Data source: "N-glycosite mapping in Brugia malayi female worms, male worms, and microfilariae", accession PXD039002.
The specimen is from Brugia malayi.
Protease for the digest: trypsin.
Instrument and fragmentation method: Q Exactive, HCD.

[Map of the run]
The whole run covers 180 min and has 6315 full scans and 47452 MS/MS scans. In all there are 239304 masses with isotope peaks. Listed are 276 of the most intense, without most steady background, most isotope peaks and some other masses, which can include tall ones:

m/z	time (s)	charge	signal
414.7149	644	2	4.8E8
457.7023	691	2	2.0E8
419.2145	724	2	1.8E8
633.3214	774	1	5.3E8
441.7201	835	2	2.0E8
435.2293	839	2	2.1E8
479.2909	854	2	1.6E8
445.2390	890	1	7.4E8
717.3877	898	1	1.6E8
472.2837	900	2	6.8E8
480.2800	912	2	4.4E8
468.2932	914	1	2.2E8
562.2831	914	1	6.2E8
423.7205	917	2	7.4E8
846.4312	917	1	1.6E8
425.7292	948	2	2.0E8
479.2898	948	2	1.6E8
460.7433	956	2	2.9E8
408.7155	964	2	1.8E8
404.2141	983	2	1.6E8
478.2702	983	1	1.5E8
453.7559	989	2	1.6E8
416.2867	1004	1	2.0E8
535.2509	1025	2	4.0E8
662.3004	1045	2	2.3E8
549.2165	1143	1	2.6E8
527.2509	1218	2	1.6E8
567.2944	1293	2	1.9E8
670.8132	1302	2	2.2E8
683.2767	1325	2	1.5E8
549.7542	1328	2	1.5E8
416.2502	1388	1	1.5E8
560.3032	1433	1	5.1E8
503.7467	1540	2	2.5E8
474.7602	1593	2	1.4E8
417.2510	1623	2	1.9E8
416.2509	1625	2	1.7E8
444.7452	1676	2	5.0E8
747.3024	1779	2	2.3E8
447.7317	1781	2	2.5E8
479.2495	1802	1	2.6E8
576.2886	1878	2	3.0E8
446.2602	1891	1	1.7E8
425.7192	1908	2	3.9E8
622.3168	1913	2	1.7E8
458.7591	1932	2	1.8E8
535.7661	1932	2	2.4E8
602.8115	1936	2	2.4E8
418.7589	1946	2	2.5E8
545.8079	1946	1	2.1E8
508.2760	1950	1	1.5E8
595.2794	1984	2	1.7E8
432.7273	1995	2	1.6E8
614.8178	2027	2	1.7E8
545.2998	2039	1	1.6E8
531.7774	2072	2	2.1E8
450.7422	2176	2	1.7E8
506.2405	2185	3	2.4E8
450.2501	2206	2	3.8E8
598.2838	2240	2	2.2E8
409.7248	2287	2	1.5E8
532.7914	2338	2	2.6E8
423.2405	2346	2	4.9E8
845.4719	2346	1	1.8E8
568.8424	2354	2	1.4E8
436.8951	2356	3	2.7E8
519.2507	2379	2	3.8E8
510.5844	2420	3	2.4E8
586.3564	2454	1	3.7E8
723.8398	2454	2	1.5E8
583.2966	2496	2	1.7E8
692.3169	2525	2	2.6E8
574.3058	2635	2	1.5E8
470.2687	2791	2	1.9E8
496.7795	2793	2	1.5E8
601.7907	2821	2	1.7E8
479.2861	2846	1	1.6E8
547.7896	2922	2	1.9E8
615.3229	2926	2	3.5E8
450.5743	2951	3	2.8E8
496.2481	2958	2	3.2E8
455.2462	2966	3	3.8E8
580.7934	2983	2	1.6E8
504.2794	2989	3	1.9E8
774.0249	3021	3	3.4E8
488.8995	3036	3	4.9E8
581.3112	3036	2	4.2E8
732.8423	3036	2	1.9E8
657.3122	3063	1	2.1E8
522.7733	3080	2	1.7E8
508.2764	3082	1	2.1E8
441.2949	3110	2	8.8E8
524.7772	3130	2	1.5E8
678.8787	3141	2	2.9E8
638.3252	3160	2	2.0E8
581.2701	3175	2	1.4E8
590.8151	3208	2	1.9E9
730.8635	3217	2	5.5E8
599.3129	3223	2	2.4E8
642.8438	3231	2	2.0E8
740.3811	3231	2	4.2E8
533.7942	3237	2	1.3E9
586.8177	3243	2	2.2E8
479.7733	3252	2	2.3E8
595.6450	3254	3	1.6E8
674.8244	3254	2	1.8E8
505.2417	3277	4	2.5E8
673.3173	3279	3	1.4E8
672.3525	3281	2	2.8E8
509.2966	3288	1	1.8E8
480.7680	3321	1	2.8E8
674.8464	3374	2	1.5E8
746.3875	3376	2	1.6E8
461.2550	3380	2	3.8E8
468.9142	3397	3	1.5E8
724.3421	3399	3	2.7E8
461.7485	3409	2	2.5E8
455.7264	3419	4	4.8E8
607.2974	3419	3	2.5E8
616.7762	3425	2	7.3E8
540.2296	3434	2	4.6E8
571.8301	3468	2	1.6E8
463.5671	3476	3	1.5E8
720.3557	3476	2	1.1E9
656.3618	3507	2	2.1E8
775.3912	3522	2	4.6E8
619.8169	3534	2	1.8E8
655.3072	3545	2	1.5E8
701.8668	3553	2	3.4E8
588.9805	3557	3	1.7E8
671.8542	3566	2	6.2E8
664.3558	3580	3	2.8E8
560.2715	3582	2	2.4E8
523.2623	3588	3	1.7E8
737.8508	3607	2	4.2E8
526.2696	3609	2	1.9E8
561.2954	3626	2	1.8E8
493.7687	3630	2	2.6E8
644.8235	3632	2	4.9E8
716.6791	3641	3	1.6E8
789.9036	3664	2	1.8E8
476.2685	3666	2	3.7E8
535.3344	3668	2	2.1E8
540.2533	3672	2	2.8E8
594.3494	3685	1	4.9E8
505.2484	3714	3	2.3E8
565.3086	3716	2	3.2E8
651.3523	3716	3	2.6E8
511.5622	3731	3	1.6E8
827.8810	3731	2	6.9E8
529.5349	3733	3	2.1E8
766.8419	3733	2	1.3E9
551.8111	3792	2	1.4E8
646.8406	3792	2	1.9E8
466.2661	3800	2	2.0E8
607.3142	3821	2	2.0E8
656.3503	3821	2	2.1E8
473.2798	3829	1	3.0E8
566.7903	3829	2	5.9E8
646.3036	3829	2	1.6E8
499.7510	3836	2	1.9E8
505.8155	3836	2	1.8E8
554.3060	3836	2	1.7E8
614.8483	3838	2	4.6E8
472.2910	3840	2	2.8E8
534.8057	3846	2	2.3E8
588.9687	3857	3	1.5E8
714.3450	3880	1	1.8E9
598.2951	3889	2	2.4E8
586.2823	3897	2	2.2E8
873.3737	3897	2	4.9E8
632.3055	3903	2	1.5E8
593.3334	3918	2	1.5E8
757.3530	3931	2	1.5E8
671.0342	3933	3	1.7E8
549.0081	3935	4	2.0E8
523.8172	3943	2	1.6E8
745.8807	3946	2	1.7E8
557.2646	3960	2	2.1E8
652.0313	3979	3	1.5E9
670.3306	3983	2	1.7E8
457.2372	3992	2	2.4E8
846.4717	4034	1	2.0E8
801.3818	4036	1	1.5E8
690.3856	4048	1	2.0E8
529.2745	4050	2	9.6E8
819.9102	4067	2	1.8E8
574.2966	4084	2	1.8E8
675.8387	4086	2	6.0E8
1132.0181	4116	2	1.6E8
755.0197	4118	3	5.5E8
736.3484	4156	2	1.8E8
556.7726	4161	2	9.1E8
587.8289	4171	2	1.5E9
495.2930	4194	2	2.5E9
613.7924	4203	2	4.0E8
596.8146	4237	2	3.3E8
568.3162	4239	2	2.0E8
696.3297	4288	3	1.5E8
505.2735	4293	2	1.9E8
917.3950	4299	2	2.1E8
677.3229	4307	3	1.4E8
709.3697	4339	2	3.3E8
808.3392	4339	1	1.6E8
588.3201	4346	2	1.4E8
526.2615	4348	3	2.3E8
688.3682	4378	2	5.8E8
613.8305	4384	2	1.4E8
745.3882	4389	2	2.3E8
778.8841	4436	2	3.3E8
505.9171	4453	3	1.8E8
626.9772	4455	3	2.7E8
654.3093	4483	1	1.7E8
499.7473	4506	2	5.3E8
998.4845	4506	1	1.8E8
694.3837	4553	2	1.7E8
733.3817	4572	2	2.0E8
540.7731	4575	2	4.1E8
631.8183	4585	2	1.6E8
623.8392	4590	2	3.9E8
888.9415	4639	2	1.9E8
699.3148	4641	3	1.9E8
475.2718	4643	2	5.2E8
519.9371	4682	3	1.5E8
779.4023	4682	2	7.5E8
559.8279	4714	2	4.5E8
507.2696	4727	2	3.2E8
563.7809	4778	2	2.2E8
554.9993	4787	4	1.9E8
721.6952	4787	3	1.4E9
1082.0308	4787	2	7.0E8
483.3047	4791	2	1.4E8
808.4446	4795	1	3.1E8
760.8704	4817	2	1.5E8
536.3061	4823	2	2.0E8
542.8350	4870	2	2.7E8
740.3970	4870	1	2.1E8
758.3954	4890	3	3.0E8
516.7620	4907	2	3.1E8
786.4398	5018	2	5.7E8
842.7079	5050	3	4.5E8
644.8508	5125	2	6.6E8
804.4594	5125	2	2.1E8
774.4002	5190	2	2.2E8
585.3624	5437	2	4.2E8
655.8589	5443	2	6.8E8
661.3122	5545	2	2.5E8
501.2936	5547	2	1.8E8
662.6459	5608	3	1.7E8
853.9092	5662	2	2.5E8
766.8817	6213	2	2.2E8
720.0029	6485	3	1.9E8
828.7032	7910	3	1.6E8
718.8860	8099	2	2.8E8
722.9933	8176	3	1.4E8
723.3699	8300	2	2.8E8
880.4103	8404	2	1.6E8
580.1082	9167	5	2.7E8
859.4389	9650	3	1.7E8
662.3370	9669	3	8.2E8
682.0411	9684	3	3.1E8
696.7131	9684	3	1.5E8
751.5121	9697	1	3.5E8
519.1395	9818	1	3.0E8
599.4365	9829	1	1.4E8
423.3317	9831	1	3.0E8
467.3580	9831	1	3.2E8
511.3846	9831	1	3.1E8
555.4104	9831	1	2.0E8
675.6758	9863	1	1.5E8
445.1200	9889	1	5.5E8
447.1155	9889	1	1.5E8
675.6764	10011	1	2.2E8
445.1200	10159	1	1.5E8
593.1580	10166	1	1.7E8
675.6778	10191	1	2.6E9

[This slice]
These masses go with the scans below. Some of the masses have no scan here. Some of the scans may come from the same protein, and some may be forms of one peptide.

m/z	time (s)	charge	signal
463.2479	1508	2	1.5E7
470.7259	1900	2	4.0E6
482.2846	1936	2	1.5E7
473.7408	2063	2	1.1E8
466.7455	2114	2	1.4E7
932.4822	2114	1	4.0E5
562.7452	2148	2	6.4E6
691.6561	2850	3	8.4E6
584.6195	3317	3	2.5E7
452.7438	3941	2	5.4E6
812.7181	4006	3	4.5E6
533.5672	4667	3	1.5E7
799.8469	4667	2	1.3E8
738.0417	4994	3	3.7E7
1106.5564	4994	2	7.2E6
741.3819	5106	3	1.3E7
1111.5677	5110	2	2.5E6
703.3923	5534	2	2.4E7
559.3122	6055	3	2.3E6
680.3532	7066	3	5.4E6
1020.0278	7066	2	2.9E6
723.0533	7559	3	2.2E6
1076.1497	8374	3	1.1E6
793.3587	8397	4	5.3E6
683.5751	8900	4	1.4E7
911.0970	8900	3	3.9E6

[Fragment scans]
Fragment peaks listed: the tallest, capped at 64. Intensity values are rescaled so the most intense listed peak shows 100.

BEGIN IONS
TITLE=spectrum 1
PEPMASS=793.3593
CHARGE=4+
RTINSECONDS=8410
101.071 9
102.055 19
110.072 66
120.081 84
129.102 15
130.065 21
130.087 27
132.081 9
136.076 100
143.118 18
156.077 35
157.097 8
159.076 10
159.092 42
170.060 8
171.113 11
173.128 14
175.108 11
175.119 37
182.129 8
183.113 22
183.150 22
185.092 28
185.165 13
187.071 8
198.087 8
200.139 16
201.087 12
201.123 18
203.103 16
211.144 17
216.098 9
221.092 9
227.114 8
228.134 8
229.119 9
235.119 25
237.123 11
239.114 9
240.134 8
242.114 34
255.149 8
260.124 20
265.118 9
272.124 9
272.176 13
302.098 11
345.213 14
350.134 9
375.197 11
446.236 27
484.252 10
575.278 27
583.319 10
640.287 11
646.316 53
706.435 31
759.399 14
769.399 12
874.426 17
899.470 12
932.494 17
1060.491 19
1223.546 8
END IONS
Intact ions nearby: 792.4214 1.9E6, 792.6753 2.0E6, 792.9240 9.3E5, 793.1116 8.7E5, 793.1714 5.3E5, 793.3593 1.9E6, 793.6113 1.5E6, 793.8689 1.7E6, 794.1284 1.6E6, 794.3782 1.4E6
Labelled peaks:
  175.12 y1
  375.20 y3
  446.24 y4
  575.28 y5
  646.32 y6
  759.40 y7
  874.43 y8
  1060.49 y10
  1223.55 y11
  640.29 b10++
  272.18 a2
  159.08 internal-GE-CO
  187.07 internal-GE
  198.09 internal-NT-H2O
  201.09 internal-AE
  201.12 internal-VE-CO
  216.10 internal-NT
  221.09 internal-YG
  229.12 internal-VE
  237.12 internal-TY-CO
  265.12 internal-TY
  272.12 internal-AEA
  302.10 internal-GED
  350.13 internal-YGE
  101.07 immonium Q
  102.06 immonium E
  110.07 immonium H
  120.08 immonium F
  136.08 immonium Y
  159.09 immonium W
Match: WLQEHNVENEFGNTFTYGEDIAEAAER at M+1 - 0.90
Protein: Asparagine--tRNA ligase, cytoplasmic (Bma-nars-1.6, A0A4E9FJW9)

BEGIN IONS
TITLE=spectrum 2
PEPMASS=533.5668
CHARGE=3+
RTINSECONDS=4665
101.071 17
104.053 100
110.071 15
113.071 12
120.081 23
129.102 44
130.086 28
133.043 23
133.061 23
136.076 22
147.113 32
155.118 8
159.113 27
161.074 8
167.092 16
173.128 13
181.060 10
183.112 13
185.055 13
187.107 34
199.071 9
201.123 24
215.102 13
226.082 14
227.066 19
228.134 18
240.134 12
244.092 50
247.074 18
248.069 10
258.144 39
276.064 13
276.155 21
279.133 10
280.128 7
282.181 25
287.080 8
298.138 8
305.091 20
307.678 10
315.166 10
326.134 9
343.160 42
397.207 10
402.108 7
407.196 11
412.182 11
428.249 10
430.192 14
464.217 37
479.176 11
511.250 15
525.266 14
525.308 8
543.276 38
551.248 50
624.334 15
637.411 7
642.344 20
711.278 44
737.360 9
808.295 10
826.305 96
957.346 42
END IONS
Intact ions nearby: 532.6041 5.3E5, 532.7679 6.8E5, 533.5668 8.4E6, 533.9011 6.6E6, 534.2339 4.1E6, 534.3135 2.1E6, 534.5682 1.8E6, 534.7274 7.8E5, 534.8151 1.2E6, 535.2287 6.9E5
Labelled peaks:
  147.11 y1
  276.16 y2
  407.20 y3
  464.22 y4
  551.25 y5
  711.28 y6
  826.31 y7
  957.35 y8
  479.18 y8++
  201.12 b2
  428.25 b4
  543.28 b5
  642.34 b6
  129.10 y1-H2O
  130.09 y1-NH3
  258.14 y2-H2O
  808.30 y7-H2O
  183.11 b2-H2O
  282.18 b3-H2O
  525.27 b5-H2O
  624.33 b6-H2O
  173.13 a2
  159.11 internal-SV-CO
  187.11 internal-SV
  215.10 internal-DV
  228.13 internal-VQ
  244.09 internal-QD
  247.07 internal-MD
  248.07 internal-C[+57.0215]S
  276.06 internal-DC[+57.0215]
  287.08 internal-C[+57.0215]SG-H2O
  305.09 internal-C[+57.0215]SG
  315.17 internal-SVQ
  343.16 internal-VQD
  430.19 internal-SVQD
  101.07 immonium Q
  104.05 immonium M
  133.04 immonium C(cam)
Match: LSVQDVMDC[+57.0215]SGMEK - 0.99
Protein: Asparagine--tRNA ligase, cytoplasmic (Bma-nars-1.6, A0A4E9FJW9)

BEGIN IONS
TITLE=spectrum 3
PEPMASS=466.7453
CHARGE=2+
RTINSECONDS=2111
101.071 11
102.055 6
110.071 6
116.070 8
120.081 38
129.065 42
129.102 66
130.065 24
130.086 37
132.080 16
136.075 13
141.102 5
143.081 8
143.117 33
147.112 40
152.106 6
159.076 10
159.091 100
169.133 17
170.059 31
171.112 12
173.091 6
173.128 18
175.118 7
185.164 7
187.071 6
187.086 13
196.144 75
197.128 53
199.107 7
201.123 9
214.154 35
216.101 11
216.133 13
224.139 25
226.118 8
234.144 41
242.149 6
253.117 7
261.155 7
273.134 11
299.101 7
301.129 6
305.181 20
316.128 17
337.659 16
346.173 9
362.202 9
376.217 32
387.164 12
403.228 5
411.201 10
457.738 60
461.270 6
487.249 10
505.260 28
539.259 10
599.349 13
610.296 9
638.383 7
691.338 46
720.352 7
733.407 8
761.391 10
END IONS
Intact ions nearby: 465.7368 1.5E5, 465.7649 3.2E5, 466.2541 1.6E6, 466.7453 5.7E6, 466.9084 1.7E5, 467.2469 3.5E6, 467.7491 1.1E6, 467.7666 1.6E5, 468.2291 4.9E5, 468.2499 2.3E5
Labelled peaks:
  147.11 y1
  234.14 y2
  305.18 y3
  376.22 y4
  505.26 y5
  691.34 y6
  346.17 y6++
  242.15 b2
  129.10 y1-H2O
  130.09 y1-NH3
  216.13 y2-H2O
  487.25 y5-H2O
  337.66 y6-NH3++
  224.14 b2-H2O
  411.20 b3-NH3
  539.26 b4-H2O
  610.30 b5-H2O
  101.07 a1
  214.15 a2
  457.74 p-H2O++
  143.08 internal-AA
  159.08 internal-AS
  316.13 internal-WE
  387.16 internal-WEA
  102.06 immonium E
  159.09 immonium W
Match: QIWEAASK - 0.99
Protein: Asparagine--tRNA ligase, cytoplasmic (Bma-nars-1.6, A0A4E9FJW9)

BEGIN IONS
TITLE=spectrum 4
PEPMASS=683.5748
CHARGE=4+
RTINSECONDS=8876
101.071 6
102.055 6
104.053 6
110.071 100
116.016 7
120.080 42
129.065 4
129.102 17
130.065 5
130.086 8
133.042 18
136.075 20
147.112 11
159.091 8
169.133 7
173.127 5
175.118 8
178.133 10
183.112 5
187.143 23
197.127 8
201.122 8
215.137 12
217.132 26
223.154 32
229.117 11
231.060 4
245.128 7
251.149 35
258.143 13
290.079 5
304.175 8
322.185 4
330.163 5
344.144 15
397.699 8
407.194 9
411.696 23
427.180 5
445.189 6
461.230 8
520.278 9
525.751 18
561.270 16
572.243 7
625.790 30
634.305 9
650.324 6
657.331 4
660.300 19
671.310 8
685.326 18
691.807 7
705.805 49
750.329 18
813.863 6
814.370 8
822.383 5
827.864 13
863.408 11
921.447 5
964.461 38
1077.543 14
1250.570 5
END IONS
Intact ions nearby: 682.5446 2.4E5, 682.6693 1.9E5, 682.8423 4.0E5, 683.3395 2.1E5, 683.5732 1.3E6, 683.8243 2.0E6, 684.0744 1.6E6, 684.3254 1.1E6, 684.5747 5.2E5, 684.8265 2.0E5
Labelled peaks:
  147.11 y1
  407.19 y3
  520.28 y4
  750.33 y6
  863.41 y7
  964.46 y8
  1077.54 y9
  251.15 b2
  322.19 b3
  685.33 b6
  822.38 b7
  411.70 b7++
  921.45 b8
  461.23 b8++
  525.75 b9++
  561.27 b10++
  1250.57 b11
  625.79 b11++
  705.81 b12++
  827.86 b14++
  129.10 y1-H2O
  130.09 y1-NH3
  258.14 y2-H2O
  304.18 b3-H2O
  223.15 a2
  657.33 a6
  187.14 internal-IT-CO
  197.13 internal-IT-H2O
  201.12 internal-VE-CO
  215.14 internal-IT
  217.13 internal-PF-CO
  229.12 internal-VE
  231.06 internal-DD
  245.13 internal-PF
  290.08 internal-EC[+57.0215]
  330.16 internal-TLD
  344.14 internal-LDD
  445.19 internal-TLDD
  102.06 immonium E
  104.05 immonium M
  110.07 immonium H
  120.08 immonium F
  133.04 immonium C(cam)
  136.08 immonium Y
Match: HLAEYAHVEAEC[+57.0215]PFITLDDLMEK - 0.99
Protein: Asparagine--tRNA ligase, cytoplasmic (Bma-nars-1.6, A0A4E9FJW9)

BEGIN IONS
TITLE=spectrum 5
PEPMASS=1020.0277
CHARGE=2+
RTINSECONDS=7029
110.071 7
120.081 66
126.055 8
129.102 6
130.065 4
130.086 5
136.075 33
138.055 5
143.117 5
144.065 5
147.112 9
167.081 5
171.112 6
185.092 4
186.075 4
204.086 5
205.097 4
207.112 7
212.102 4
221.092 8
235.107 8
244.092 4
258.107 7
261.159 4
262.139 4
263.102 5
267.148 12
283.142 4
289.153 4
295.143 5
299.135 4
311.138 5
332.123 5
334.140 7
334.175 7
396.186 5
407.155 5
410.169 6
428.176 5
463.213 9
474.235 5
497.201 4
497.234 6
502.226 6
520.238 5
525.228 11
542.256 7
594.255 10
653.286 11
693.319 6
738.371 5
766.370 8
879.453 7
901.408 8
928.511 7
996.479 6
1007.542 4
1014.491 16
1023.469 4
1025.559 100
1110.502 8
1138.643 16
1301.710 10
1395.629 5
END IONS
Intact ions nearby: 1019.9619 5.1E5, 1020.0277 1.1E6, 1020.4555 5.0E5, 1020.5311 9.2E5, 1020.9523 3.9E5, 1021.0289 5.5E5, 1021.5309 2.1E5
Labelled peaks:
  147.11 y1
  928.51 y8
  1025.56 y9
  1138.64 y10
  1301.71 y11
  221.09 b2
  334.18 b3
  520.24 b5
  901.41 b8
  1014.49 b9
  129.10 y1-H2O
  130.09 y1-NH3
  1007.54 y9-H2O
  502.23 b5-H2O
  996.48 b9-H2O
  143.12 internal-GL-CO
  167.08 internal-PS-H2O
  171.11 internal-GL
  185.09 internal-PS
  244.09 internal-NE
  258.11 internal-EQ
  283.14 internal-FY-CO
  299.14 internal-PSN
  311.14 internal-FY
  334.14 internal-DAF
  396.19 internal-PPSN
  428.18 internal-PSNE
  497.20 internal-DAFY
  525.23 internal-PPSNE
  653.29 internal-PPSNEQ
  120.08 immonium F
  136.08 immonium Y
Match: YGLADAFYLPPSNEQILK - 0.90
Protein: Asparagine--tRNA ligase, cytoplasmic (Bma-nars-1.6, A0A4E9FJW9)

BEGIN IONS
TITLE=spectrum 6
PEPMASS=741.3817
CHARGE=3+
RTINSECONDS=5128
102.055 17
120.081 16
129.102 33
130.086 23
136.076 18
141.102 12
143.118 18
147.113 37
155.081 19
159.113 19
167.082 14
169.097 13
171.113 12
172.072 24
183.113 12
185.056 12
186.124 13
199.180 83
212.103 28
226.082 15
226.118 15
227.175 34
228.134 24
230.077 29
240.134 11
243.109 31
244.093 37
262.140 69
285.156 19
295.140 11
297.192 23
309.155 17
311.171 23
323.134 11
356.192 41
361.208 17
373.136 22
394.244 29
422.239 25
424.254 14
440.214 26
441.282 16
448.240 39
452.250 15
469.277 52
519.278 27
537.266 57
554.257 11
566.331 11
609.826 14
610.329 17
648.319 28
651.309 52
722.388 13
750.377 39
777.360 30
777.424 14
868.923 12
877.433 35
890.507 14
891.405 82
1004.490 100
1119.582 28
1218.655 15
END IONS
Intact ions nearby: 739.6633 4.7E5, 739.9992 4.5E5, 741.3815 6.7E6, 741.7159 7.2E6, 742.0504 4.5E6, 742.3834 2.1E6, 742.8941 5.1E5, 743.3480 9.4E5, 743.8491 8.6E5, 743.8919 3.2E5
Labelled peaks:
  147.11 y1
  262.14 y2
  361.21 y3
  448.24 y4
  519.28 y5
  648.32 y6
  777.36 y7
  891.41 y8
  1004.49 y9
  877.43 y17++
  227.18 b2
  469.28 b5
  566.33 b6
  777.42 b9
  890.51 b10
  1119.58 b12
  1218.66 b13
  129.10 y1-H2O
  130.09 y1-NH3
  868.92 y17-NH3++
  452.25 b5-NH3
  199.18 a2
  441.28 a5
  141.10 internal-AP-CO
  143.12 internal-IG-CO
  155.08 internal-PG
  169.10 internal-AP
  171.11 internal-IG
  172.07 internal-GN
  212.10 internal-PGG
  226.08 internal-NE-H2O
  228.13 internal-LN
  230.08 internal-DN
  243.11 internal-GNA
  244.09 internal-NE
  285.16 internal-IGN
  309.16 internal-PPGG
  356.19 internal-IGNA
  373.14 internal-NEE
  422.24 internal-PPGGI
  440.21 internal-PGGID
  537.27 internal-PPGGID
  554.26 internal-PGGIDN
  102.06 immonium E
Match: IIGNAPPGGIDNVLNEEASVDK - 0.99
Protein: Asparagine--tRNA ligase, cytoplasmic (Bma-nars-1.6, A0A4E9FJW9)

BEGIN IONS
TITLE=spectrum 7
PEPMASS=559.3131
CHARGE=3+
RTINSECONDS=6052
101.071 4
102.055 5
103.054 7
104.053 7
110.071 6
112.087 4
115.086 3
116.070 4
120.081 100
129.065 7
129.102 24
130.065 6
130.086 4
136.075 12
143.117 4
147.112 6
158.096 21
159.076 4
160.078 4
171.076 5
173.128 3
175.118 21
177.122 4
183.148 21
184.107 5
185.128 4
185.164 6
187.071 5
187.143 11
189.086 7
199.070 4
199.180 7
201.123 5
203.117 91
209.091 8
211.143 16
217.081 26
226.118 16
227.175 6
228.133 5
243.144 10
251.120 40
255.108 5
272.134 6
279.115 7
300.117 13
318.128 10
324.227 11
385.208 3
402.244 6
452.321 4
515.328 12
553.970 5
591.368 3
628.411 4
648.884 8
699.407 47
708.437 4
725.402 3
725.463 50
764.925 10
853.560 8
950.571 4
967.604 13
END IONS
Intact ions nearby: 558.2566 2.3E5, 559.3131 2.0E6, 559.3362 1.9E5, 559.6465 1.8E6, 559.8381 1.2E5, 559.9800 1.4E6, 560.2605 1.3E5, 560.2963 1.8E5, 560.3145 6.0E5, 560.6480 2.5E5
Labelled peaks:
  175.12 y1
  402.24 y3
  515.33 y4
  628.41 y5
  725.46 y6
  853.56 y7
  967.60 y8
  591.37 y10++
  648.88 y11++
  699.41 y12++
  764.93 y13++
  279.12 b2
  272.13 y2-NH3
  708.44 y6-NH3
  950.57 y8-NH3
  251.12 a2
  183.15 internal-PI-CO
  189.09 internal-TD-CO
  199.07 internal-TD-H2O
  199.18 internal-IL-CO
  211.14 internal-PI
  217.08 internal-TD
  227.18 internal-IL
  228.13 internal-IN
  243.14 internal-NK
  300.12 internal-TDT-H2O
  318.13 internal-TDT
  324.23 internal-PIL
  452.32 internal-KPIL
  104.05 immonium M
  112.09 immonium R-NH3
  120.08 immonium F
Match: FMTDTINKPILLNR - 0.99
Protein: Asparagine--tRNA ligase, cytoplasmic (Bma-nars-1.6, A0A4E9FJW9)

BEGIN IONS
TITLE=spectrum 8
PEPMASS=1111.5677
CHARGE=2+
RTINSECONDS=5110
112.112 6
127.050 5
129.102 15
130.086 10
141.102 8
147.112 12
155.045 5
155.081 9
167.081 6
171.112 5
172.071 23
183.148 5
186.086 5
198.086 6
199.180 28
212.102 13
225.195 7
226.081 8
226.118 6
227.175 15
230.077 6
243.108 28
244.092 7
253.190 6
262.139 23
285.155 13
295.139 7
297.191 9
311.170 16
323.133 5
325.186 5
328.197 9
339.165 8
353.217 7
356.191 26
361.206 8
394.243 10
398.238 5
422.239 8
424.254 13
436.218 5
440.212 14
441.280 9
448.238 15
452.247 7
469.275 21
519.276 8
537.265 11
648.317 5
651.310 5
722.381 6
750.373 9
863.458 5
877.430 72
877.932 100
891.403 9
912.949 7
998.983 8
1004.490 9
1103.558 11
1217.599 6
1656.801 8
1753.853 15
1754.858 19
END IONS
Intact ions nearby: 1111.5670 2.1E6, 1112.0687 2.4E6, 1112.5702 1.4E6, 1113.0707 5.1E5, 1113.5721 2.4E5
The same neutral mass as scan 6, at another charge and at about the same time. The peaks in common include that scan's y2, y3, y4, y5, y6, y8, y9 and y17++.
Labelled peaks:
  147.11 y1
  262.14 y2
  361.21 y3
  448.24 y4
  519.28 y5
  648.32 y6
  891.40 y8
  1004.49 y9
  1103.56 y10
  1217.60 y11
  1656.80 y16
  1753.85 y17
  877.43 y17++
  912.95 y18++
  227.18 b2
  398.24 b4
  469.28 b5
  129.10 y1-H2O
  130.09 y1-NH3
  452.25 b5-NH3
  199.18 a2
  441.28 a5
  212.10 internal-PGG
  243.11 internal-GNA
  285.16 internal-IGN
  325.19 internal-PGGI
  356.19 internal-IGNA
  422.24 internal-PPGGI
  440.21 internal-PGGID
  537.27 internal-PPGGID
  877.93 y17++ iso1
  1754.86 y17 iso1
Match: IIGNAPPGGIDNVLNEEASVDK - 0.99
Protein: Asparagine--tRNA ligase, cytoplasmic (Bma-nars-1.6, A0A4E9FJW9)

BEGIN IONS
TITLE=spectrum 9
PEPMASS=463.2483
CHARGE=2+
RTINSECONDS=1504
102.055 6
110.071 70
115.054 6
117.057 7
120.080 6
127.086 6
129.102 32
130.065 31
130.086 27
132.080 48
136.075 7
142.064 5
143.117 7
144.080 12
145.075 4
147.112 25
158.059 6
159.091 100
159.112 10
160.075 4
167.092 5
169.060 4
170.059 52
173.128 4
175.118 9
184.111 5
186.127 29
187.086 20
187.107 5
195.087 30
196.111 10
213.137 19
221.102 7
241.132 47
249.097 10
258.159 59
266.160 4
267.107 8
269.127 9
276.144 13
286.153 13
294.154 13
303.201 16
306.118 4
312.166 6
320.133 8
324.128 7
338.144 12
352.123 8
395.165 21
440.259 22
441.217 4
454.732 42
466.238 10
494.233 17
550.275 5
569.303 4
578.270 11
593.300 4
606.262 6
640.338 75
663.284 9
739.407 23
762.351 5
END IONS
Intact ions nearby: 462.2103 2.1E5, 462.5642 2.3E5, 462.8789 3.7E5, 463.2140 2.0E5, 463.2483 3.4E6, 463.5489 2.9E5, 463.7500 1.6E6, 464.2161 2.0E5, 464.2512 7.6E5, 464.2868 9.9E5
Labelled peaks:
  147.11 y1
  303.20 y3
  440.26 y4
  569.30 y5
  640.34 y6
  739.41 y7
  286.15 b2
  129.10 y1-H2O
  130.09 y1-NH3
  258.16 a2
  454.73 p-NH3++
  167.09 internal-HG-CO
  195.09 internal-HG
  249.10 internal-EH-H2O
  267.11 internal-EH
  294.15 internal-HGV
  306.12 internal-EHG-H2O
  320.13 internal-AEH-H2O
  324.13 internal-EHG
  338.14 internal-AEH
  395.17 internal-AEHG
  102.06 immonium E
  110.07 immonium H
  159.09 immonium W
Match: WVAEHGVK - 0.99
Protein: Asparagine--tRNA ligase, cytoplasmic (Bma-nars-1.6, A0A4E9FJW9)

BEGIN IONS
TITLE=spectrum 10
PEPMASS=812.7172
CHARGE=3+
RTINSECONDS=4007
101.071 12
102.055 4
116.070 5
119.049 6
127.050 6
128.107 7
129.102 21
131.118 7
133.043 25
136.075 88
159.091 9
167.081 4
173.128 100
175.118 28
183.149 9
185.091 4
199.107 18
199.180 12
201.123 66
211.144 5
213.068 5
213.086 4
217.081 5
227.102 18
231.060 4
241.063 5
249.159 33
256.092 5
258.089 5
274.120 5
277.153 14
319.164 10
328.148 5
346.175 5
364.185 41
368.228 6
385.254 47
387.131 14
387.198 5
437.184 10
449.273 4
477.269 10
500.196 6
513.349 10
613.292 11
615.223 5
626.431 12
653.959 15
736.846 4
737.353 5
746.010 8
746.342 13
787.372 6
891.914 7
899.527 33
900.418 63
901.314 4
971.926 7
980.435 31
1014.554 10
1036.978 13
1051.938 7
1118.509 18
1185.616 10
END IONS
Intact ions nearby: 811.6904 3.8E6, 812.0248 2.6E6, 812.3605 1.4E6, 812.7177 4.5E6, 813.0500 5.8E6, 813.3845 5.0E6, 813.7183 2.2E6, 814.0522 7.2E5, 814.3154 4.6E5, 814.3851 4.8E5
Labelled peaks:
  175.12 y1
  385.25 y3
  513.35 y4
  626.43 y5
  899.53 y8
  1014.55 y9
  1185.62 y11
  736.85 y14++
  787.37 y15++
  900.42 y17++
  980.44 y18++
  1036.98 y19++
  1118.51 y20++
  746.01 y20+++
  201.12 b2
  364.19 b3
  477.27 b4
  368.23 y3-NH3
  891.91 y17-NH3++
  971.93 y18-NH3++
  346.18 b3-H2O
  173.13 a2
  449.27 a4
  183.15 internal-PL-CO
  199.11 internal-PE-CO
  211.14 internal-PL
  217.08 internal-SE
  227.10 internal-PE
  231.06 internal-DD
  249.16 internal-YI-CO
  258.09 internal-C[+57.0215]P
  274.12 internal-IC[+57.0215]
  277.15 internal-YI
  328.15 internal-PET
  387.13 internal-C[+57.0215]PE
  437.18 internal-YIC[+57.0215]
  500.20 internal-PETGD
  615.22 internal-PETGDD
  102.06 immonium E
  133.04 immonium C(cam)
  136.08 immonium Y
  737.35 y14++ iso1
  746.34 y20+++ iso1
Match: TVYIC[+57.0215]PETGDDGNDGSELKPLR - 0.99
Protein: Asparagine--tRNA ligase, cytoplasmic (Bma-nars-1.6, A0A4E9FJW9)

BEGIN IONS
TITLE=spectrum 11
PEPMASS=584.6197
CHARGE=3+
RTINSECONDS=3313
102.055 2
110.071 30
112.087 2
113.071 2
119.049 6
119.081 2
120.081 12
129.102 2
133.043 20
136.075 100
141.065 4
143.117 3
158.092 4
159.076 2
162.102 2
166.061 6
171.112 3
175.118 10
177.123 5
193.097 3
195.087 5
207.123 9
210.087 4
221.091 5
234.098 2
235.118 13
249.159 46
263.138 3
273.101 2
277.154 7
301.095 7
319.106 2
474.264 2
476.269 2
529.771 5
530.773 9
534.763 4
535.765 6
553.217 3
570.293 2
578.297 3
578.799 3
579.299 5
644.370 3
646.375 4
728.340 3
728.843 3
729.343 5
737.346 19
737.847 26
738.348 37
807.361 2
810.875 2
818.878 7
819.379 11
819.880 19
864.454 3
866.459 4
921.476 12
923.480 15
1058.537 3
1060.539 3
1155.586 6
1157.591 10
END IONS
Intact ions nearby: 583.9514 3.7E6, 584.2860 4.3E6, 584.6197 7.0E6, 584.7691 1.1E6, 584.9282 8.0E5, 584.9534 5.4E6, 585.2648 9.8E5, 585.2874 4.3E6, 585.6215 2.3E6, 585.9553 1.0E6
Labelled peaks:
  175.12 y1
  474.26 y4
  644.37 y6
  864.45 y8
  921.48 y9
  1058.54 y10
  529.77 y10++
  1155.59 y11
  578.30 y11++
  737.35 y14++
  818.88 y15++
  277.15 b2
  158.09 y1-NH3
  728.34 y14-H2O++
  249.16 a2
  141.07 internal-GT-H2O
  143.12 internal-GL-CO
  159.08 internal-GT
  171.11 internal-GL
  193.10 internal-YG-CO
  195.09 internal-HG
  207.12 internal-PH-CO
  221.09 internal-YG
  235.12 internal-PH
  301.10 internal-GTC[+57.0215]-H2O
  319.11 internal-GTC[+57.0215]
  102.06 immonium E
  110.07 immonium H
  112.09 immonium R-NH3
  133.04 immonium C(cam)
  136.08 immonium Y
  578.80 y11++ iso1
  579.30 y11++ iso2
  728.84 y14-H2O++ iso1
  729.34 y14-H2O++ iso2
  737.85 y14++ iso1
  738.35 y14++ iso2
  819.38 y15++ iso1
  819.88 y15++ iso2
Match: LYGTC[+57.0215]PHGGYGLGLER at M+2 - 0.99
Protein: Asparagine--tRNA ligase, cytoplasmic (Bma-nars-1.6, A0A4E9FJW9)

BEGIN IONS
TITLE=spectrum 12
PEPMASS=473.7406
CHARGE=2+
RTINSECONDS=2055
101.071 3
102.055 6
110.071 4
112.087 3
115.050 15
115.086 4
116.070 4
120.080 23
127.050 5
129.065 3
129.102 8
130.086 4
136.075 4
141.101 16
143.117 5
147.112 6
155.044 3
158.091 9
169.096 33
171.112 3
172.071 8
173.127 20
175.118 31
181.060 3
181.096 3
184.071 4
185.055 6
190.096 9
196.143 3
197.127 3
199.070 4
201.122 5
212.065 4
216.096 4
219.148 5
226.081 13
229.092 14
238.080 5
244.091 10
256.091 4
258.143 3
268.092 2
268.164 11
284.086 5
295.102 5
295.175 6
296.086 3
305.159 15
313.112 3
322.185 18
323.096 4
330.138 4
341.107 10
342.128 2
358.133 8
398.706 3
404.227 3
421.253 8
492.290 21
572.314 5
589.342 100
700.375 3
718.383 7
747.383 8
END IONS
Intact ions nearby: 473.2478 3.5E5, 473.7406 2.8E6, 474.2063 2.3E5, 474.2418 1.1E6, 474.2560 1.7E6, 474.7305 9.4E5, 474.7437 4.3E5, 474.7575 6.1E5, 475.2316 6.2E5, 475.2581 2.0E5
Labelled peaks:
  175.12 y1
  322.19 y2
  421.25 y3
  492.29 y4
  589.34 y5
  295.18 y5++
  718.38 y6
  115.05 b2
  229.09 b3
  358.13 b4
  158.09 y1-NH3
  305.16 y2-NH3
  404.23 y3-NH3
  572.31 y5-NH3
  700.38 y6-H2O
  212.07 b3-NH3
  341.11 b4-NH3
  330.14 a4
  141.10 internal-PA-CO
  143.12 internal-AV-CO
  169.10 internal-PA
  171.11 internal-AV
  172.07 internal-GN
  216.10 internal-NE-CO
  226.08 internal-NE-H2O
  244.09 internal-NE
  268.16 internal-PAV
  102.06 immonium E
  112.09 immonium R-NH3
  120.08 immonium F
Match: GGNEPAVFR - 0.99
Protein: Asparagine--tRNA ligase, cytoplasmic (Bma-nars-1.6, A0A4E9FJW9)

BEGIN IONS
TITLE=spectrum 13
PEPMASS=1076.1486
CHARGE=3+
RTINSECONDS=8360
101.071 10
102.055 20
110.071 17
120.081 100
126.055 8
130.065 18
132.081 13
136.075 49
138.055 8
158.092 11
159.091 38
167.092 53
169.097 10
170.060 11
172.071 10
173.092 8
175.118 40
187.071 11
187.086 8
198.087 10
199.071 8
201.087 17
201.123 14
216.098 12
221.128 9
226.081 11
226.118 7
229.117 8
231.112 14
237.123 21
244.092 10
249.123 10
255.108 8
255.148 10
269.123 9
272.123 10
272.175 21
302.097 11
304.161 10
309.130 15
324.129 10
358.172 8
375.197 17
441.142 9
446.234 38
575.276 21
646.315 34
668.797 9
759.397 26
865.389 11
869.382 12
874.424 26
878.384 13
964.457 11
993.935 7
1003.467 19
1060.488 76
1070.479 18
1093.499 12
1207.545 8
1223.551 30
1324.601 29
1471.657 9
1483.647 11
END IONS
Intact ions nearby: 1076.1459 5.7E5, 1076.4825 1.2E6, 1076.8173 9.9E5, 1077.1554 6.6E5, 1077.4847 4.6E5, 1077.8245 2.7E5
Labelled peaks:
  175.12 y1
  304.16 y2
  375.20 y3
  446.23 y4
  575.28 y5
  646.32 y6
  759.40 y7
  874.42 y8
  1003.47 y9
  1060.49 y10
  1223.55 y11
  1324.60 y12
  1471.66 y13
  865.39 b6
  964.46 b7
  1093.50 b8
  1207.55 b9
  668.80 b10++
  1483.65 b11
  878.38 b14++
  158.09 y1-NH3
  358.17 y3-NH3
  869.38 b14-H2O++
  993.94 b16-NH3++
  272.18 a2
  1070.48 p-NH3+++
  172.07 internal-GN
  173.09 internal-AE-CO
  187.07 internal-GE
  198.09 internal-NT-H2O
  201.09 internal-AE
  201.12 internal-VE-CO
  216.10 internal-NT
  221.13 internal-TF-CO
  226.08 internal-EN-H2O
  229.12 internal-VE
  231.11 internal-TF-H2O
  244.09 internal-EN
  249.12 internal-TF
  272.12 internal-AEA
  302.10 internal-GED
  309.13 internal-H[+57.0215]N
  324.13 internal-EH[+57.0215]
  101.07 immonium Q
  102.06 immonium E
  110.07 immonium H
  120.08 immonium F
  136.08 immonium Y
  159.09 immonium W
Match: WLQEH[+57.0215]NVENEFGNTFTYGEDIAEAAER - 0.70; or WLQE[+57.0215]HNVENEFGNTFTYGEDIAEAAER - 0.05
Protein: Asparagine--tRNA ligase, cytoplasmic (Bma-nars-1.6, A0A4E9FJW9), if the peptide is right

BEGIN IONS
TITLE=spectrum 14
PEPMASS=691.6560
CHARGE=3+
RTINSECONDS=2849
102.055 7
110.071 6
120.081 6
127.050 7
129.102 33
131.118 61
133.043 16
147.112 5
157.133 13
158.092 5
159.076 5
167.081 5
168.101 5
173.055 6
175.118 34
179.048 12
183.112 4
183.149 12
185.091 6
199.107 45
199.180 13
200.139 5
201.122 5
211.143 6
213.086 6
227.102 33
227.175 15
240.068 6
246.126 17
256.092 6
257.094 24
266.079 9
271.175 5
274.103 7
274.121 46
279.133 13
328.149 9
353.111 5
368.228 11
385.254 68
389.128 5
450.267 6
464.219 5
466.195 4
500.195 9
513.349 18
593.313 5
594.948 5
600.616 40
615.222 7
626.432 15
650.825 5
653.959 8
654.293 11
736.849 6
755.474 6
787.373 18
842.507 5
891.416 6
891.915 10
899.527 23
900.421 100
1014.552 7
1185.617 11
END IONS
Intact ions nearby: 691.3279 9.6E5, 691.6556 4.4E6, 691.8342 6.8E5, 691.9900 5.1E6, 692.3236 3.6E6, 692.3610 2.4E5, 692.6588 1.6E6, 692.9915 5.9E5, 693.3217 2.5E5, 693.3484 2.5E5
Against scan 10, this peptide measures about 363.18 Da lighter. Shared peaks include scan 10's y4, y5, y8, y9, y11, y14++, y15++ and y17++.
Labelled peaks:
  175.12 y1
  385.25 y3
  513.35 y4
  626.43 y5
  755.47 y6
  842.51 y7
  899.53 y8
  450.27 y8++
  1014.55 y9
  1185.62 y11
  593.31 y11++
  650.83 y12++
  736.85 y14++
  787.37 y15++
  900.42 y17++
  600.62 y17+++
  653.96 y18+++
  274.12 b2
  158.09 y1-NH3
  271.18 y2-NH3
  368.23 y3-NH3
  891.42 y17-H2O++
  891.92 y17-NH3++
  246.13 a2
  159.08 internal-TG
  173.06 internal-GD
  183.15 internal-PL-CO
  199.11 internal-PE-CO
  211.14 internal-PL
  227.10 internal-PE
  256.09 internal-TGD-H2O
  274.10 internal-TGD
  328.15 internal-PET
  389.13 internal-TGDD
  500.20 internal-PETGD
  615.22 internal-PETGDD
  102.06 immonium E
  133.04 immonium C(cam)
  654.29 y18+++ iso1
Match: IC[+57.0215]PETGDDGNDGSELKPLR - 0.99
Protein: Asparagine--tRNA ligase, cytoplasmic (Bma-nars-1.6, A0A4E9FJW9)

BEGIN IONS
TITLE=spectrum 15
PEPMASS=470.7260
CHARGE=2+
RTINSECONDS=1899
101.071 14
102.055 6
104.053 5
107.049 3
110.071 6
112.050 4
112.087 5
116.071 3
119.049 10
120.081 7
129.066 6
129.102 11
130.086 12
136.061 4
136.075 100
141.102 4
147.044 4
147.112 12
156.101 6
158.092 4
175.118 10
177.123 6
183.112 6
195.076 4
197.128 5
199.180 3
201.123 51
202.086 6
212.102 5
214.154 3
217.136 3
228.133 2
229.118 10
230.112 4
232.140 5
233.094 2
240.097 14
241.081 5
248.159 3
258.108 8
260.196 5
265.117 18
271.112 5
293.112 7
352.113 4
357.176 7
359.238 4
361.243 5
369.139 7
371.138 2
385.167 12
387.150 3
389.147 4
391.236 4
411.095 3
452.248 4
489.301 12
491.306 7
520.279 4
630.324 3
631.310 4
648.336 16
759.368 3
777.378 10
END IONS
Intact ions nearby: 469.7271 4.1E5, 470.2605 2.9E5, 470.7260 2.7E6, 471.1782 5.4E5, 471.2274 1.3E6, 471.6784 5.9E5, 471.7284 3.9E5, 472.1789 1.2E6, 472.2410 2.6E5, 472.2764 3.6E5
Labelled peaks:
  147.11 y1
  260.20 y2
  391.24 y3
  520.28 y4
  648.34 y5
  777.38 y6
  293.11 b2
  129.10 y1-H2O
  130.09 y1-NH3
  630.32 y5-H2O
  631.31 y5-NH3
  759.37 y6-H2O
  265.12 a2
  369.14 internal-EQE-H2O
  371.14 internal-QEM-H2O
  387.15 internal-EQE
  389.15 internal-QEM
  101.07 immonium Q
  102.06 immonium E
  104.05 immonium M
  136.08 immonium Y
Match: YEQEMLK - 0.99
Protein: Asparagine--tRNA ligase, cytoplasmic (Bma-nars-1.6, A0A4E9FJW9)

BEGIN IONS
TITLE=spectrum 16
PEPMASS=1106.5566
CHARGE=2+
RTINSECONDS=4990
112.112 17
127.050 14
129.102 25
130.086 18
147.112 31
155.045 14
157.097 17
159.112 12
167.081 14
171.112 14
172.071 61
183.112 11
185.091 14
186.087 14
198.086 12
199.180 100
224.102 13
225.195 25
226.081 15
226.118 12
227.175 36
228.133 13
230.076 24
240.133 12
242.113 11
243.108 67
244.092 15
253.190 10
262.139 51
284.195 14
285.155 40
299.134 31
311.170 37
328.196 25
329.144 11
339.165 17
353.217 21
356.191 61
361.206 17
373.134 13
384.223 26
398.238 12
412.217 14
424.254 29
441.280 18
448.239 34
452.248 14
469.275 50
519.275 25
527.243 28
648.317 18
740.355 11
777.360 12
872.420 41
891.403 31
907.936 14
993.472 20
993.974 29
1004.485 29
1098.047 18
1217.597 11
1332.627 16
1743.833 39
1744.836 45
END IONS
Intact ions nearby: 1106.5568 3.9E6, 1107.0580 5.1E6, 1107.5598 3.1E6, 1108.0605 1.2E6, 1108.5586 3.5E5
Labelled peaks:
  147.11 y1
  262.14 y2
  361.21 y3
  448.24 y4
  519.28 y5
  648.32 y6
  777.36 y7
  891.40 y8
  1004.49 y9
  1217.60 y11
  1332.63 y12
  1743.83 y17
  872.42 y17++
  907.94 y18++
  993.47 y20++
  227.18 b2
  284.20 b3
  398.24 b4
  469.28 b5
  129.10 y1-H2O
  130.09 y1-NH3
  452.25 b5-NH3
  199.18 a2
  441.28 a5
  1098.05 p-NH3++
  157.10 internal-PS-CO
  167.08 internal-PS-H2O
  171.11 internal-IG
  172.07 internal-GN
  185.09 internal-PS
  186.09 internal-NA
  224.10 internal-PSG-H2O
  226.08 internal-NE-H2O
  228.13 internal-LN
  230.08 internal-DN
  242.11 internal-PSG
  243.11 internal-GNA
  244.09 internal-NE
  285.16 internal-IGN
  299.13 internal-PSGG
  329.14 internal-DNV
  356.19 internal-IGNA
  373.13 internal-NEE
  412.22 internal-PSGGI
  527.24 internal-PSGGID
  993.97 y20++ iso1
  1744.84 y17 iso1
Match: IIGNAPSGGIDNVLNEEASVDK - 0.99
Protein: a variant or close relative of Asparagine--tRNA ligase, cytoplasmic (Bma-nars-1.6, A0A4E9FJW9)

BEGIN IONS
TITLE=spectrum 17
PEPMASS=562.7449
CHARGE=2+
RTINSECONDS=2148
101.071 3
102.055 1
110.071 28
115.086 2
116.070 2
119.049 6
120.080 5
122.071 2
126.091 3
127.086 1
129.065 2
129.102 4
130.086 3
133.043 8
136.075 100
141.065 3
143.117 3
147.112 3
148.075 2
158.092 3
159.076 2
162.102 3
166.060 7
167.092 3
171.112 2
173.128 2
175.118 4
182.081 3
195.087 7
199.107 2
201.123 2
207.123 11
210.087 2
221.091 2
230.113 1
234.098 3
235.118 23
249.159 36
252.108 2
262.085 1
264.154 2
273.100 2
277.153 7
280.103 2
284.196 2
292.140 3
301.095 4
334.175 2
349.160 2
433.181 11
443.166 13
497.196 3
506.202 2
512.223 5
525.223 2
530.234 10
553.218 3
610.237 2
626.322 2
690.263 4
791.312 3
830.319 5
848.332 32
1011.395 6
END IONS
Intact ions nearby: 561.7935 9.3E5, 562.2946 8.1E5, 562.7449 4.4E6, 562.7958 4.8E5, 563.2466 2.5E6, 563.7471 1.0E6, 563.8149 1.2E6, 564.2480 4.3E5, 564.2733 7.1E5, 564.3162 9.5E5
Labelled peaks:
  182.08 y1
  433.18 y4
  530.23 y5
  690.26 y6
  791.31 y7
  848.33 y8
  1011.40 y9
  506.20 y9++
  277.15 b2
  334.18 b3
  221.09 y2-H2O
  830.32 y8-H2O
  497.20 y9-H2O++
  249.16 a2
  141.07 internal-GT-H2O
  159.08 internal-GT
  167.09 internal-HG-CO
  195.09 internal-HG
  207.12 internal-PH-CO
  235.12 internal-PH
  252.11 internal-HGG
  262.09 internal-TC[+57.0215]
  292.14 internal-PHG
  349.16 internal-PHGG
  110.07 immonium H
  133.04 immonium C(cam)
  136.08 immonium Y
Match: LYGTC[+57.0215]PHGGY - 0.99
Protein: Asparagine--tRNA ligase, cytoplasmic (Bma-nars-1.6, A0A4E9FJW9)

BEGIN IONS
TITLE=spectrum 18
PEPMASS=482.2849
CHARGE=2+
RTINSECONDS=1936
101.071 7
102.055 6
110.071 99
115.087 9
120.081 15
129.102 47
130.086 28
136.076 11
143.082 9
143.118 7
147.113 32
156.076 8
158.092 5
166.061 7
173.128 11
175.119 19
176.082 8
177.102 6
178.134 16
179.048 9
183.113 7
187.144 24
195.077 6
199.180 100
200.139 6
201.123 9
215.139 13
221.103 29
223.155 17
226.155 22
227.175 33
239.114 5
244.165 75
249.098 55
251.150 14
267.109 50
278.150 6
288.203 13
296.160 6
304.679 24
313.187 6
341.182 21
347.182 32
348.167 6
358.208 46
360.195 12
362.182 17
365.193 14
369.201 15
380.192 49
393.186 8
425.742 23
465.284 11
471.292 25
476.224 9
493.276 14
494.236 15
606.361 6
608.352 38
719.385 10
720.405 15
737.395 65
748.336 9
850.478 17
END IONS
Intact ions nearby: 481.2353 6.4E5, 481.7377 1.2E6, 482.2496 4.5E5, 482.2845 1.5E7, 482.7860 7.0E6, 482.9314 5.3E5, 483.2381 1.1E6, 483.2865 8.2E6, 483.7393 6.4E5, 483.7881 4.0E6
Labelled peaks:
  147.11 y1
  244.17 y2
  358.21 y3
  471.29 y4
  608.35 y5
  304.68 y5++
  737.40 y6
  369.20 y6++
  850.48 y7
  425.74 y7++
  227.18 b2
  493.28 b4
  606.36 b5
  720.41 b6
  129.10 y1-H2O
  130.09 y1-NH3
  226.16 y2-H2O
  341.18 y3-NH3
  719.39 y6-H2O
  360.20 y6-H2O++
  199.18 a2
  465.28 a4
  223.16 internal-HI-CO
  239.11 internal-EH-CO
  249.10 internal-EH-H2O
  251.15 internal-HI
  267.11 internal-EH
  362.18 internal-LEH-H2O
  365.19 internal-HIN
  380.19 internal-LEH
  494.24 internal-EHIN
  102.06 immonium E
  110.07 immonium H
Match: LLEHINPK - 0.99
Protein: Asparagine--tRNA ligase, cytoplasmic (Bma-nars-1.6, A0A4E9FJW9)

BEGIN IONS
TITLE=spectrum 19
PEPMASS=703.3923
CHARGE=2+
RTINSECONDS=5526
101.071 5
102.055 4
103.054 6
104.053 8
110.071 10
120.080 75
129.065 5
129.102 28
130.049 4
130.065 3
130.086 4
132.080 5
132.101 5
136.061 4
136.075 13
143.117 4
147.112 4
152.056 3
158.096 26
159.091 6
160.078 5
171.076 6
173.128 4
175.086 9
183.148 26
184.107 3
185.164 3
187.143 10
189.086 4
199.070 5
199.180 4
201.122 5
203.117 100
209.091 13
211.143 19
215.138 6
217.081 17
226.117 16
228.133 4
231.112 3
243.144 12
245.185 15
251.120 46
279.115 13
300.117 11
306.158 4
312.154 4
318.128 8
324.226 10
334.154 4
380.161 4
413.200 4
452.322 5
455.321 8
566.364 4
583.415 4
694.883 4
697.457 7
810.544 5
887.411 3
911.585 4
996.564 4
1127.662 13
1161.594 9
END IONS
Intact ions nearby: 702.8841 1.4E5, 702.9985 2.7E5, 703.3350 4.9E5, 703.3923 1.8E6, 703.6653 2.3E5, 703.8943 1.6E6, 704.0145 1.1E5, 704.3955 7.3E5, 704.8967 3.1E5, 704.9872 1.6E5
Relative to scan 7, this peptide measures about 270.15 Da lighter. Shared peaks include that scan's b2. Shifted by that mass: that scan's y3 to 132.10 (y1 here), y4 to 245.19 (y2 here), y6 to 455.32 (y4 here), y7 to 583.42 (y5 here), y8 to 697.46 (y6 here).
Labelled peaks:
  132.10 y1
  245.19 y2
  455.32 y4
  583.42 y5
  697.46 y6
  810.54 y7
  911.59 y8
  1127.66 y10
  279.12 b2
  380.16 b3
  1161.59 b10
  251.12 a2
  300.12 internal-TDT-H2O
  318.13 internal-TDT
  324.23 internal-PIL
  452.32 internal-KPIL
  104.05 immonium M
  120.08 immonium F
Match: FMTDTINKPILL - 0.99
Protein: Asparagine--tRNA ligase, cytoplasmic (Bma-nars-1.6, A0A4E9FJW9)

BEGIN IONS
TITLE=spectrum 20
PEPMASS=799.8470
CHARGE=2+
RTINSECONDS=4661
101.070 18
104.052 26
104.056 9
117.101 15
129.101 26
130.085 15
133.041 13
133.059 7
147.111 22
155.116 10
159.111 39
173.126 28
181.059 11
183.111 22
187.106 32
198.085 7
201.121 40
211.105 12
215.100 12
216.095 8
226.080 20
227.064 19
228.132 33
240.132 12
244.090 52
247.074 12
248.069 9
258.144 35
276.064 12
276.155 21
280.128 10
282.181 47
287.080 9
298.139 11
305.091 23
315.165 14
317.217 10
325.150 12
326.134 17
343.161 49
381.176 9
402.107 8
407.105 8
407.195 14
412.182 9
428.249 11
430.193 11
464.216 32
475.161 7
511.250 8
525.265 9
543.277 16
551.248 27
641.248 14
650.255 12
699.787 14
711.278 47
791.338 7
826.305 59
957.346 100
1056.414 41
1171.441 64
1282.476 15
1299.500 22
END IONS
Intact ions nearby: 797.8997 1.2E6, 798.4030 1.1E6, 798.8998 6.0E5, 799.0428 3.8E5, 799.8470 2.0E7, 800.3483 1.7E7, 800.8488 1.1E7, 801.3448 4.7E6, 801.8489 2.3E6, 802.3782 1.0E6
Same neutral mass as scan 2, in a different charge state and at about the same time. Shared peaks include scan 2's y1, y2, y3, y4, y5, y6, y7 and y8.
Labelled peaks:
  147.11 y1
  276.16 y2
  407.20 y3
  464.22 y4
  551.25 y5
  711.28 y6
  826.31 y7
  957.35 y8
  1056.41 y9
  1171.44 y10
  1299.50 y11
  650.26 y11++
  699.79 y12++
  201.12 b2
  428.25 b4
  543.28 b5
  129.10 y1-H2O
  130.09 y1-NH3
  258.14 y2-H2O
  1282.48 y11-NH3
  641.25 y11-H2O++
  183.11 b2-H2O
  282.18 b3-H2O
  525.27 b5-H2O
  173.13 a2
  791.34 p-NH3++
  159.11 internal-SV-CO
  187.11 internal-SV
  215.10 internal-DV
  216.10 internal-QD-CO
  228.13 internal-VQ
  244.09 internal-QD
  247.07 internal-MD
  248.07 internal-C[+57.0215]S
  276.06 internal-DC[+57.0215]
  287.08 internal-C[+57.0215]SG-H2O
  305.09 internal-C[+57.0215]SG
  315.17 internal-SVQ
  343.16 internal-VQD
  407.11 internal-MDC[+57.0215]
  430.19 internal-SVQD
  101.07 immonium Q
  104.05 immonium M
  133.04 immonium C(cam)
Match: LSVQDVMDC[+57.0215]SGMEK - 0.99
Protein: Asparagine--tRNA ligase, cytoplasmic (Bma-nars-1.6, A0A4E9FJW9)

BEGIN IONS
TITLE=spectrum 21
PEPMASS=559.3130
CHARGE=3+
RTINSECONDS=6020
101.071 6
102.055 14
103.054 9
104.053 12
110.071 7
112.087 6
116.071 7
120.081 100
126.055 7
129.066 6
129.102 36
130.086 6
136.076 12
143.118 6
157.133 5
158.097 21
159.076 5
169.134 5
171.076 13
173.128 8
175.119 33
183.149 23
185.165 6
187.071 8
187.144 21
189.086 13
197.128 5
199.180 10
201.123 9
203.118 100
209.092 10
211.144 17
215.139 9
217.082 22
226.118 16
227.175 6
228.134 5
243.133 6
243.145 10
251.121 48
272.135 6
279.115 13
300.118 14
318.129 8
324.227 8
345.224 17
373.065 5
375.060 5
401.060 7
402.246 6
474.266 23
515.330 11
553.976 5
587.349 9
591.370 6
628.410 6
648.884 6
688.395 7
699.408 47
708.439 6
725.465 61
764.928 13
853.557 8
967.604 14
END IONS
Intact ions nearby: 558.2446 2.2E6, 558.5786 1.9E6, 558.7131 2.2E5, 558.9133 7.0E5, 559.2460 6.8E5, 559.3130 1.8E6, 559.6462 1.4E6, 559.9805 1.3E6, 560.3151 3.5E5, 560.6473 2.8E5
The same precursor as scan 7. Recurring here: scan 7's y5, y6, y7, y8, y10++, y11++, y12++ and y13++.
Labelled peaks:
  175.12 y1
  402.25 y3
  515.33 y4
  628.41 y5
  725.47 y6
  853.56 y7
  967.60 y8
  591.37 y10++
  648.88 y11++
  699.41 y12++
  764.93 y13++
  279.12 b2
  272.14 y2-NH3
  708.44 y6-NH3
  251.12 a2
  183.15 internal-PI-CO
  187.14 internal-TI-CO
  189.09 internal-TD-CO
  197.13 internal-TI-H2O
  199.18 internal-IL-CO
  211.14 internal-PI
  215.14 internal-TI
  217.08 internal-TD
  227.18 internal-IL
  228.13 internal-IN
  243.15 internal-NK
  300.12 internal-TDT-H2O
  318.13 internal-TDT
  324.23 internal-PIL
  104.05 immonium M
  112.09 immonium R-NH3
  120.08 immonium F
Match: FMTDTINKPILLNR - 0.99
Protein: Asparagine--tRNA ligase, cytoplasmic (Bma-nars-1.6, A0A4E9FJW9)

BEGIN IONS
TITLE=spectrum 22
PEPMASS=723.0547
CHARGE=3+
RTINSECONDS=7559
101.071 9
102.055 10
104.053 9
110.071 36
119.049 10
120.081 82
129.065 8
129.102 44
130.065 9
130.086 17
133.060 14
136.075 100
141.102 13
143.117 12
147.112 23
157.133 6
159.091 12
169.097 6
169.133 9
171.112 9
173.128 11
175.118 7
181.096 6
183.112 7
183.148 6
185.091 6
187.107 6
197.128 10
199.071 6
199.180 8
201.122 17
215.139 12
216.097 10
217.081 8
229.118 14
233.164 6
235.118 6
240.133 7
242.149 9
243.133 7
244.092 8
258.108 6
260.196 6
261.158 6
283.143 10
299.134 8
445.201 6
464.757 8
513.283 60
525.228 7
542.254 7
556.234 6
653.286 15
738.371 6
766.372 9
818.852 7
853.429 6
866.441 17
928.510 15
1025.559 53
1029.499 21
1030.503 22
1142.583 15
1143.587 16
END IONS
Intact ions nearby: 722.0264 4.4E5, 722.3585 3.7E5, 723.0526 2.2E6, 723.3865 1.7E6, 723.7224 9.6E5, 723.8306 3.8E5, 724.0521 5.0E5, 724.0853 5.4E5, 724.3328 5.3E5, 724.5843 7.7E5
Compared with scan 5, the neutral mass is about 128.10 Da heavier. The peaks in common include that scan's y1, y8 and y9. Moved by the same mass: scan 5's b8 to 1029.50 (b9 here), b9 to 1142.58 (b10 here).
Labelled peaks:
  147.11 y1
  260.20 y2
  928.51 y8
  464.76 y8++
  1025.56 y9
  513.28 y9++
  866.44 b8
  1029.50 b9
  1142.58 b10
  129.10 y1-H2O
  130.09 y1-NH3
  143.12 internal-GL-CO
  171.11 internal-GL
  185.09 internal-PS
  216.10 internal-NE-CO
  242.15 internal-QI
  244.09 internal-NE
  258.11 internal-EQ
  299.13 internal-PSN
  525.23 internal-PPSNE
  556.23 internal-PSNEQ
  653.29 internal-PPSNEQ
  101.07 immonium Q
  102.06 immonium E
  120.08 immonium F
  136.08 immonium Y
  1030.50 b9 iso1
  1143.59 b10 iso1
Match: KYGLADAFYLPPSNEQILK - 0.90
Protein: Asparagine--tRNA ligase, cytoplasmic (Bma-nars-1.6, A0A4E9FJW9)

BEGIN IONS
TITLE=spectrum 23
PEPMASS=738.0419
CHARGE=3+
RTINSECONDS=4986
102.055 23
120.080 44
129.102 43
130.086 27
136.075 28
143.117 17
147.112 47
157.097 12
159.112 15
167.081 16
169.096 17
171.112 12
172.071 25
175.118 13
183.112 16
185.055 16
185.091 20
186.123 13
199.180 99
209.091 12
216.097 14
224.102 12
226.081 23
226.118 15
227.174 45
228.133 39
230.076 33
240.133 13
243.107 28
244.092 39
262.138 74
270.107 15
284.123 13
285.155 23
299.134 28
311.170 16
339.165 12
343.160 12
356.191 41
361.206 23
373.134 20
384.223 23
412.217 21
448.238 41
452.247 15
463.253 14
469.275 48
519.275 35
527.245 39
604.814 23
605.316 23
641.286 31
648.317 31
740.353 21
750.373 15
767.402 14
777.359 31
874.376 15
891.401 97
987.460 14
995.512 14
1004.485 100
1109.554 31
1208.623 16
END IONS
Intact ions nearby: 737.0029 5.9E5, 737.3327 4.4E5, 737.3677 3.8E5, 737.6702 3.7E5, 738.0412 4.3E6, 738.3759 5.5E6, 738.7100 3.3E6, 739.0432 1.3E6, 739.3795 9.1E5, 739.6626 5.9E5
The same neutral mass as scan 16, in a different charge state and at about the same time. Recurring here: scan 16's y2, y3, y4, y5, y6, y7, y8 and y9.
Labelled peaks:
  147.11 y1
  262.14 y2
  361.21 y3
  448.24 y4
  519.28 y5
  648.32 y6
  777.36 y7
  891.40 y8
  1004.49 y9
  227.17 b2
  469.28 b5
  767.40 b9
  995.51 b11
  1109.55 b12
  1208.62 b13
  129.10 y1-H2O
  130.09 y1-NH3
  874.38 y8-NH3
  987.46 y9-NH3
  452.25 b5-NH3
  750.37 b9-NH3
  199.18 a2
  143.12 internal-IG-CO
  157.10 internal-PS-CO
  167.08 internal-PS-H2O
  169.10 internal-AP
  171.11 internal-IG
  172.07 internal-GN
  185.09 internal-PS
  216.10 internal-NE-CO
  226.08 internal-NE-H2O
  228.13 internal-LN
  230.08 internal-DN
  243.11 internal-GNA
  244.09 internal-NE
  285.16 internal-IGN
  299.13 internal-PSGG
  343.16 internal-IDN
  356.19 internal-IGNA
  373.13 internal-NEE
  412.22 internal-PSGGI
  527.25 internal-PSGGID
  102.06 immonium E
Match: IIGNAPSGGIDNVLNEEASVDK - 0.99
Protein: a variant or close relative of Asparagine--tRNA ligase, cytoplasmic (Bma-nars-1.6, A0A4E9FJW9)

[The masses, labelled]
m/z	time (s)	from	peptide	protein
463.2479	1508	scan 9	WVAEHGVK	Bma-nars-1.6
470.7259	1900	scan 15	YEQEMLK	Bma-nars-1.6
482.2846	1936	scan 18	LLEHINPK	Bma-nars-1.6
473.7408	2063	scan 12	GGNEPAVFR	Bma-nars-1.6
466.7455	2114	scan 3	QIWEAASK	Bma-nars-1.6
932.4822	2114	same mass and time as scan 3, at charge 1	QIWEAASK	Bma-nars-1.6
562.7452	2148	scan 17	LYGTC[+57.0215]PHGGY	Bma-nars-1.6
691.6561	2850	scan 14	IC[+57.0215]PETGDDGNDGSELKPLR	Bma-nars-1.6
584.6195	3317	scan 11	LYGTC[+57.0215]PHGGYGLGLER at M+2	Bma-nars-1.6
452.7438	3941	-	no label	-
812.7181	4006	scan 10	TVYIC[+57.0215]PETGDDGNDGSELKPLR	Bma-nars-1.6
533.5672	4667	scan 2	LSVQDVMDC[+57.0215]SGMEK	Bma-nars-1.6
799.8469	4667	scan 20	LSVQDVMDC[+57.0215]SGMEK	Bma-nars-1.6
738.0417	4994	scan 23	IIGNAPSGGIDNVLNEEASVDK	a variant or close relative of Bma-nars-1.6
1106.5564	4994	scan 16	IIGNAPSGGIDNVLNEEASVDK	a variant or close relative of Bma-nars-1.6
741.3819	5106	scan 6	IIGNAPPGGIDNVLNEEASVDK	Bma-nars-1.6
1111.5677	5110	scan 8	IIGNAPPGGIDNVLNEEASVDK	Bma-nars-1.6
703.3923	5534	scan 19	FMTDTINKPILL	Bma-nars-1.6
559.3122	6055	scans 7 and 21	FMTDTINKPILLNR	Bma-nars-1.6
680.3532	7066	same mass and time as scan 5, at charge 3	YGLADAFYLPPSNEQILK	Bma-nars-1.6
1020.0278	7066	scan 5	YGLADAFYLPPSNEQILK	Bma-nars-1.6
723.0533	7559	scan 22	KYGLADAFYLPPSNEQILK	Bma-nars-1.6
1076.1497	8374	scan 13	WLQEH[+57.0215]NVENEFGNTFTYGEDIAEAAER (uncertain)	Bma-nars-1.6, if the peptide is right
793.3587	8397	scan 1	WLQEHNVENEFGNTFTYGEDIAEAAER at M+1	Bma-nars-1.6
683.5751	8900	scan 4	HLAEYAHVEAEC[+57.0215]PFITLDDLMEK	Bma-nars-1.6
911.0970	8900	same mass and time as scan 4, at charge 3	HLAEYAHVEAEC[+57.0215]PFITLDDLMEK	Bma-nars-1.6

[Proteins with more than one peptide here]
- Scans 1, 2, 3, 4, 5, 6, 7, 8, 9, 10, 11, 12, 14, 15, 16, 17, 18, 19, 20, 21, 22 and 23: 18 peptides of Asparagine--tRNA ligase, cytoplasmic (Bma-nars-1.6, A0A4E9FJW9) or of its close relatives. Scan 13 may belong here too.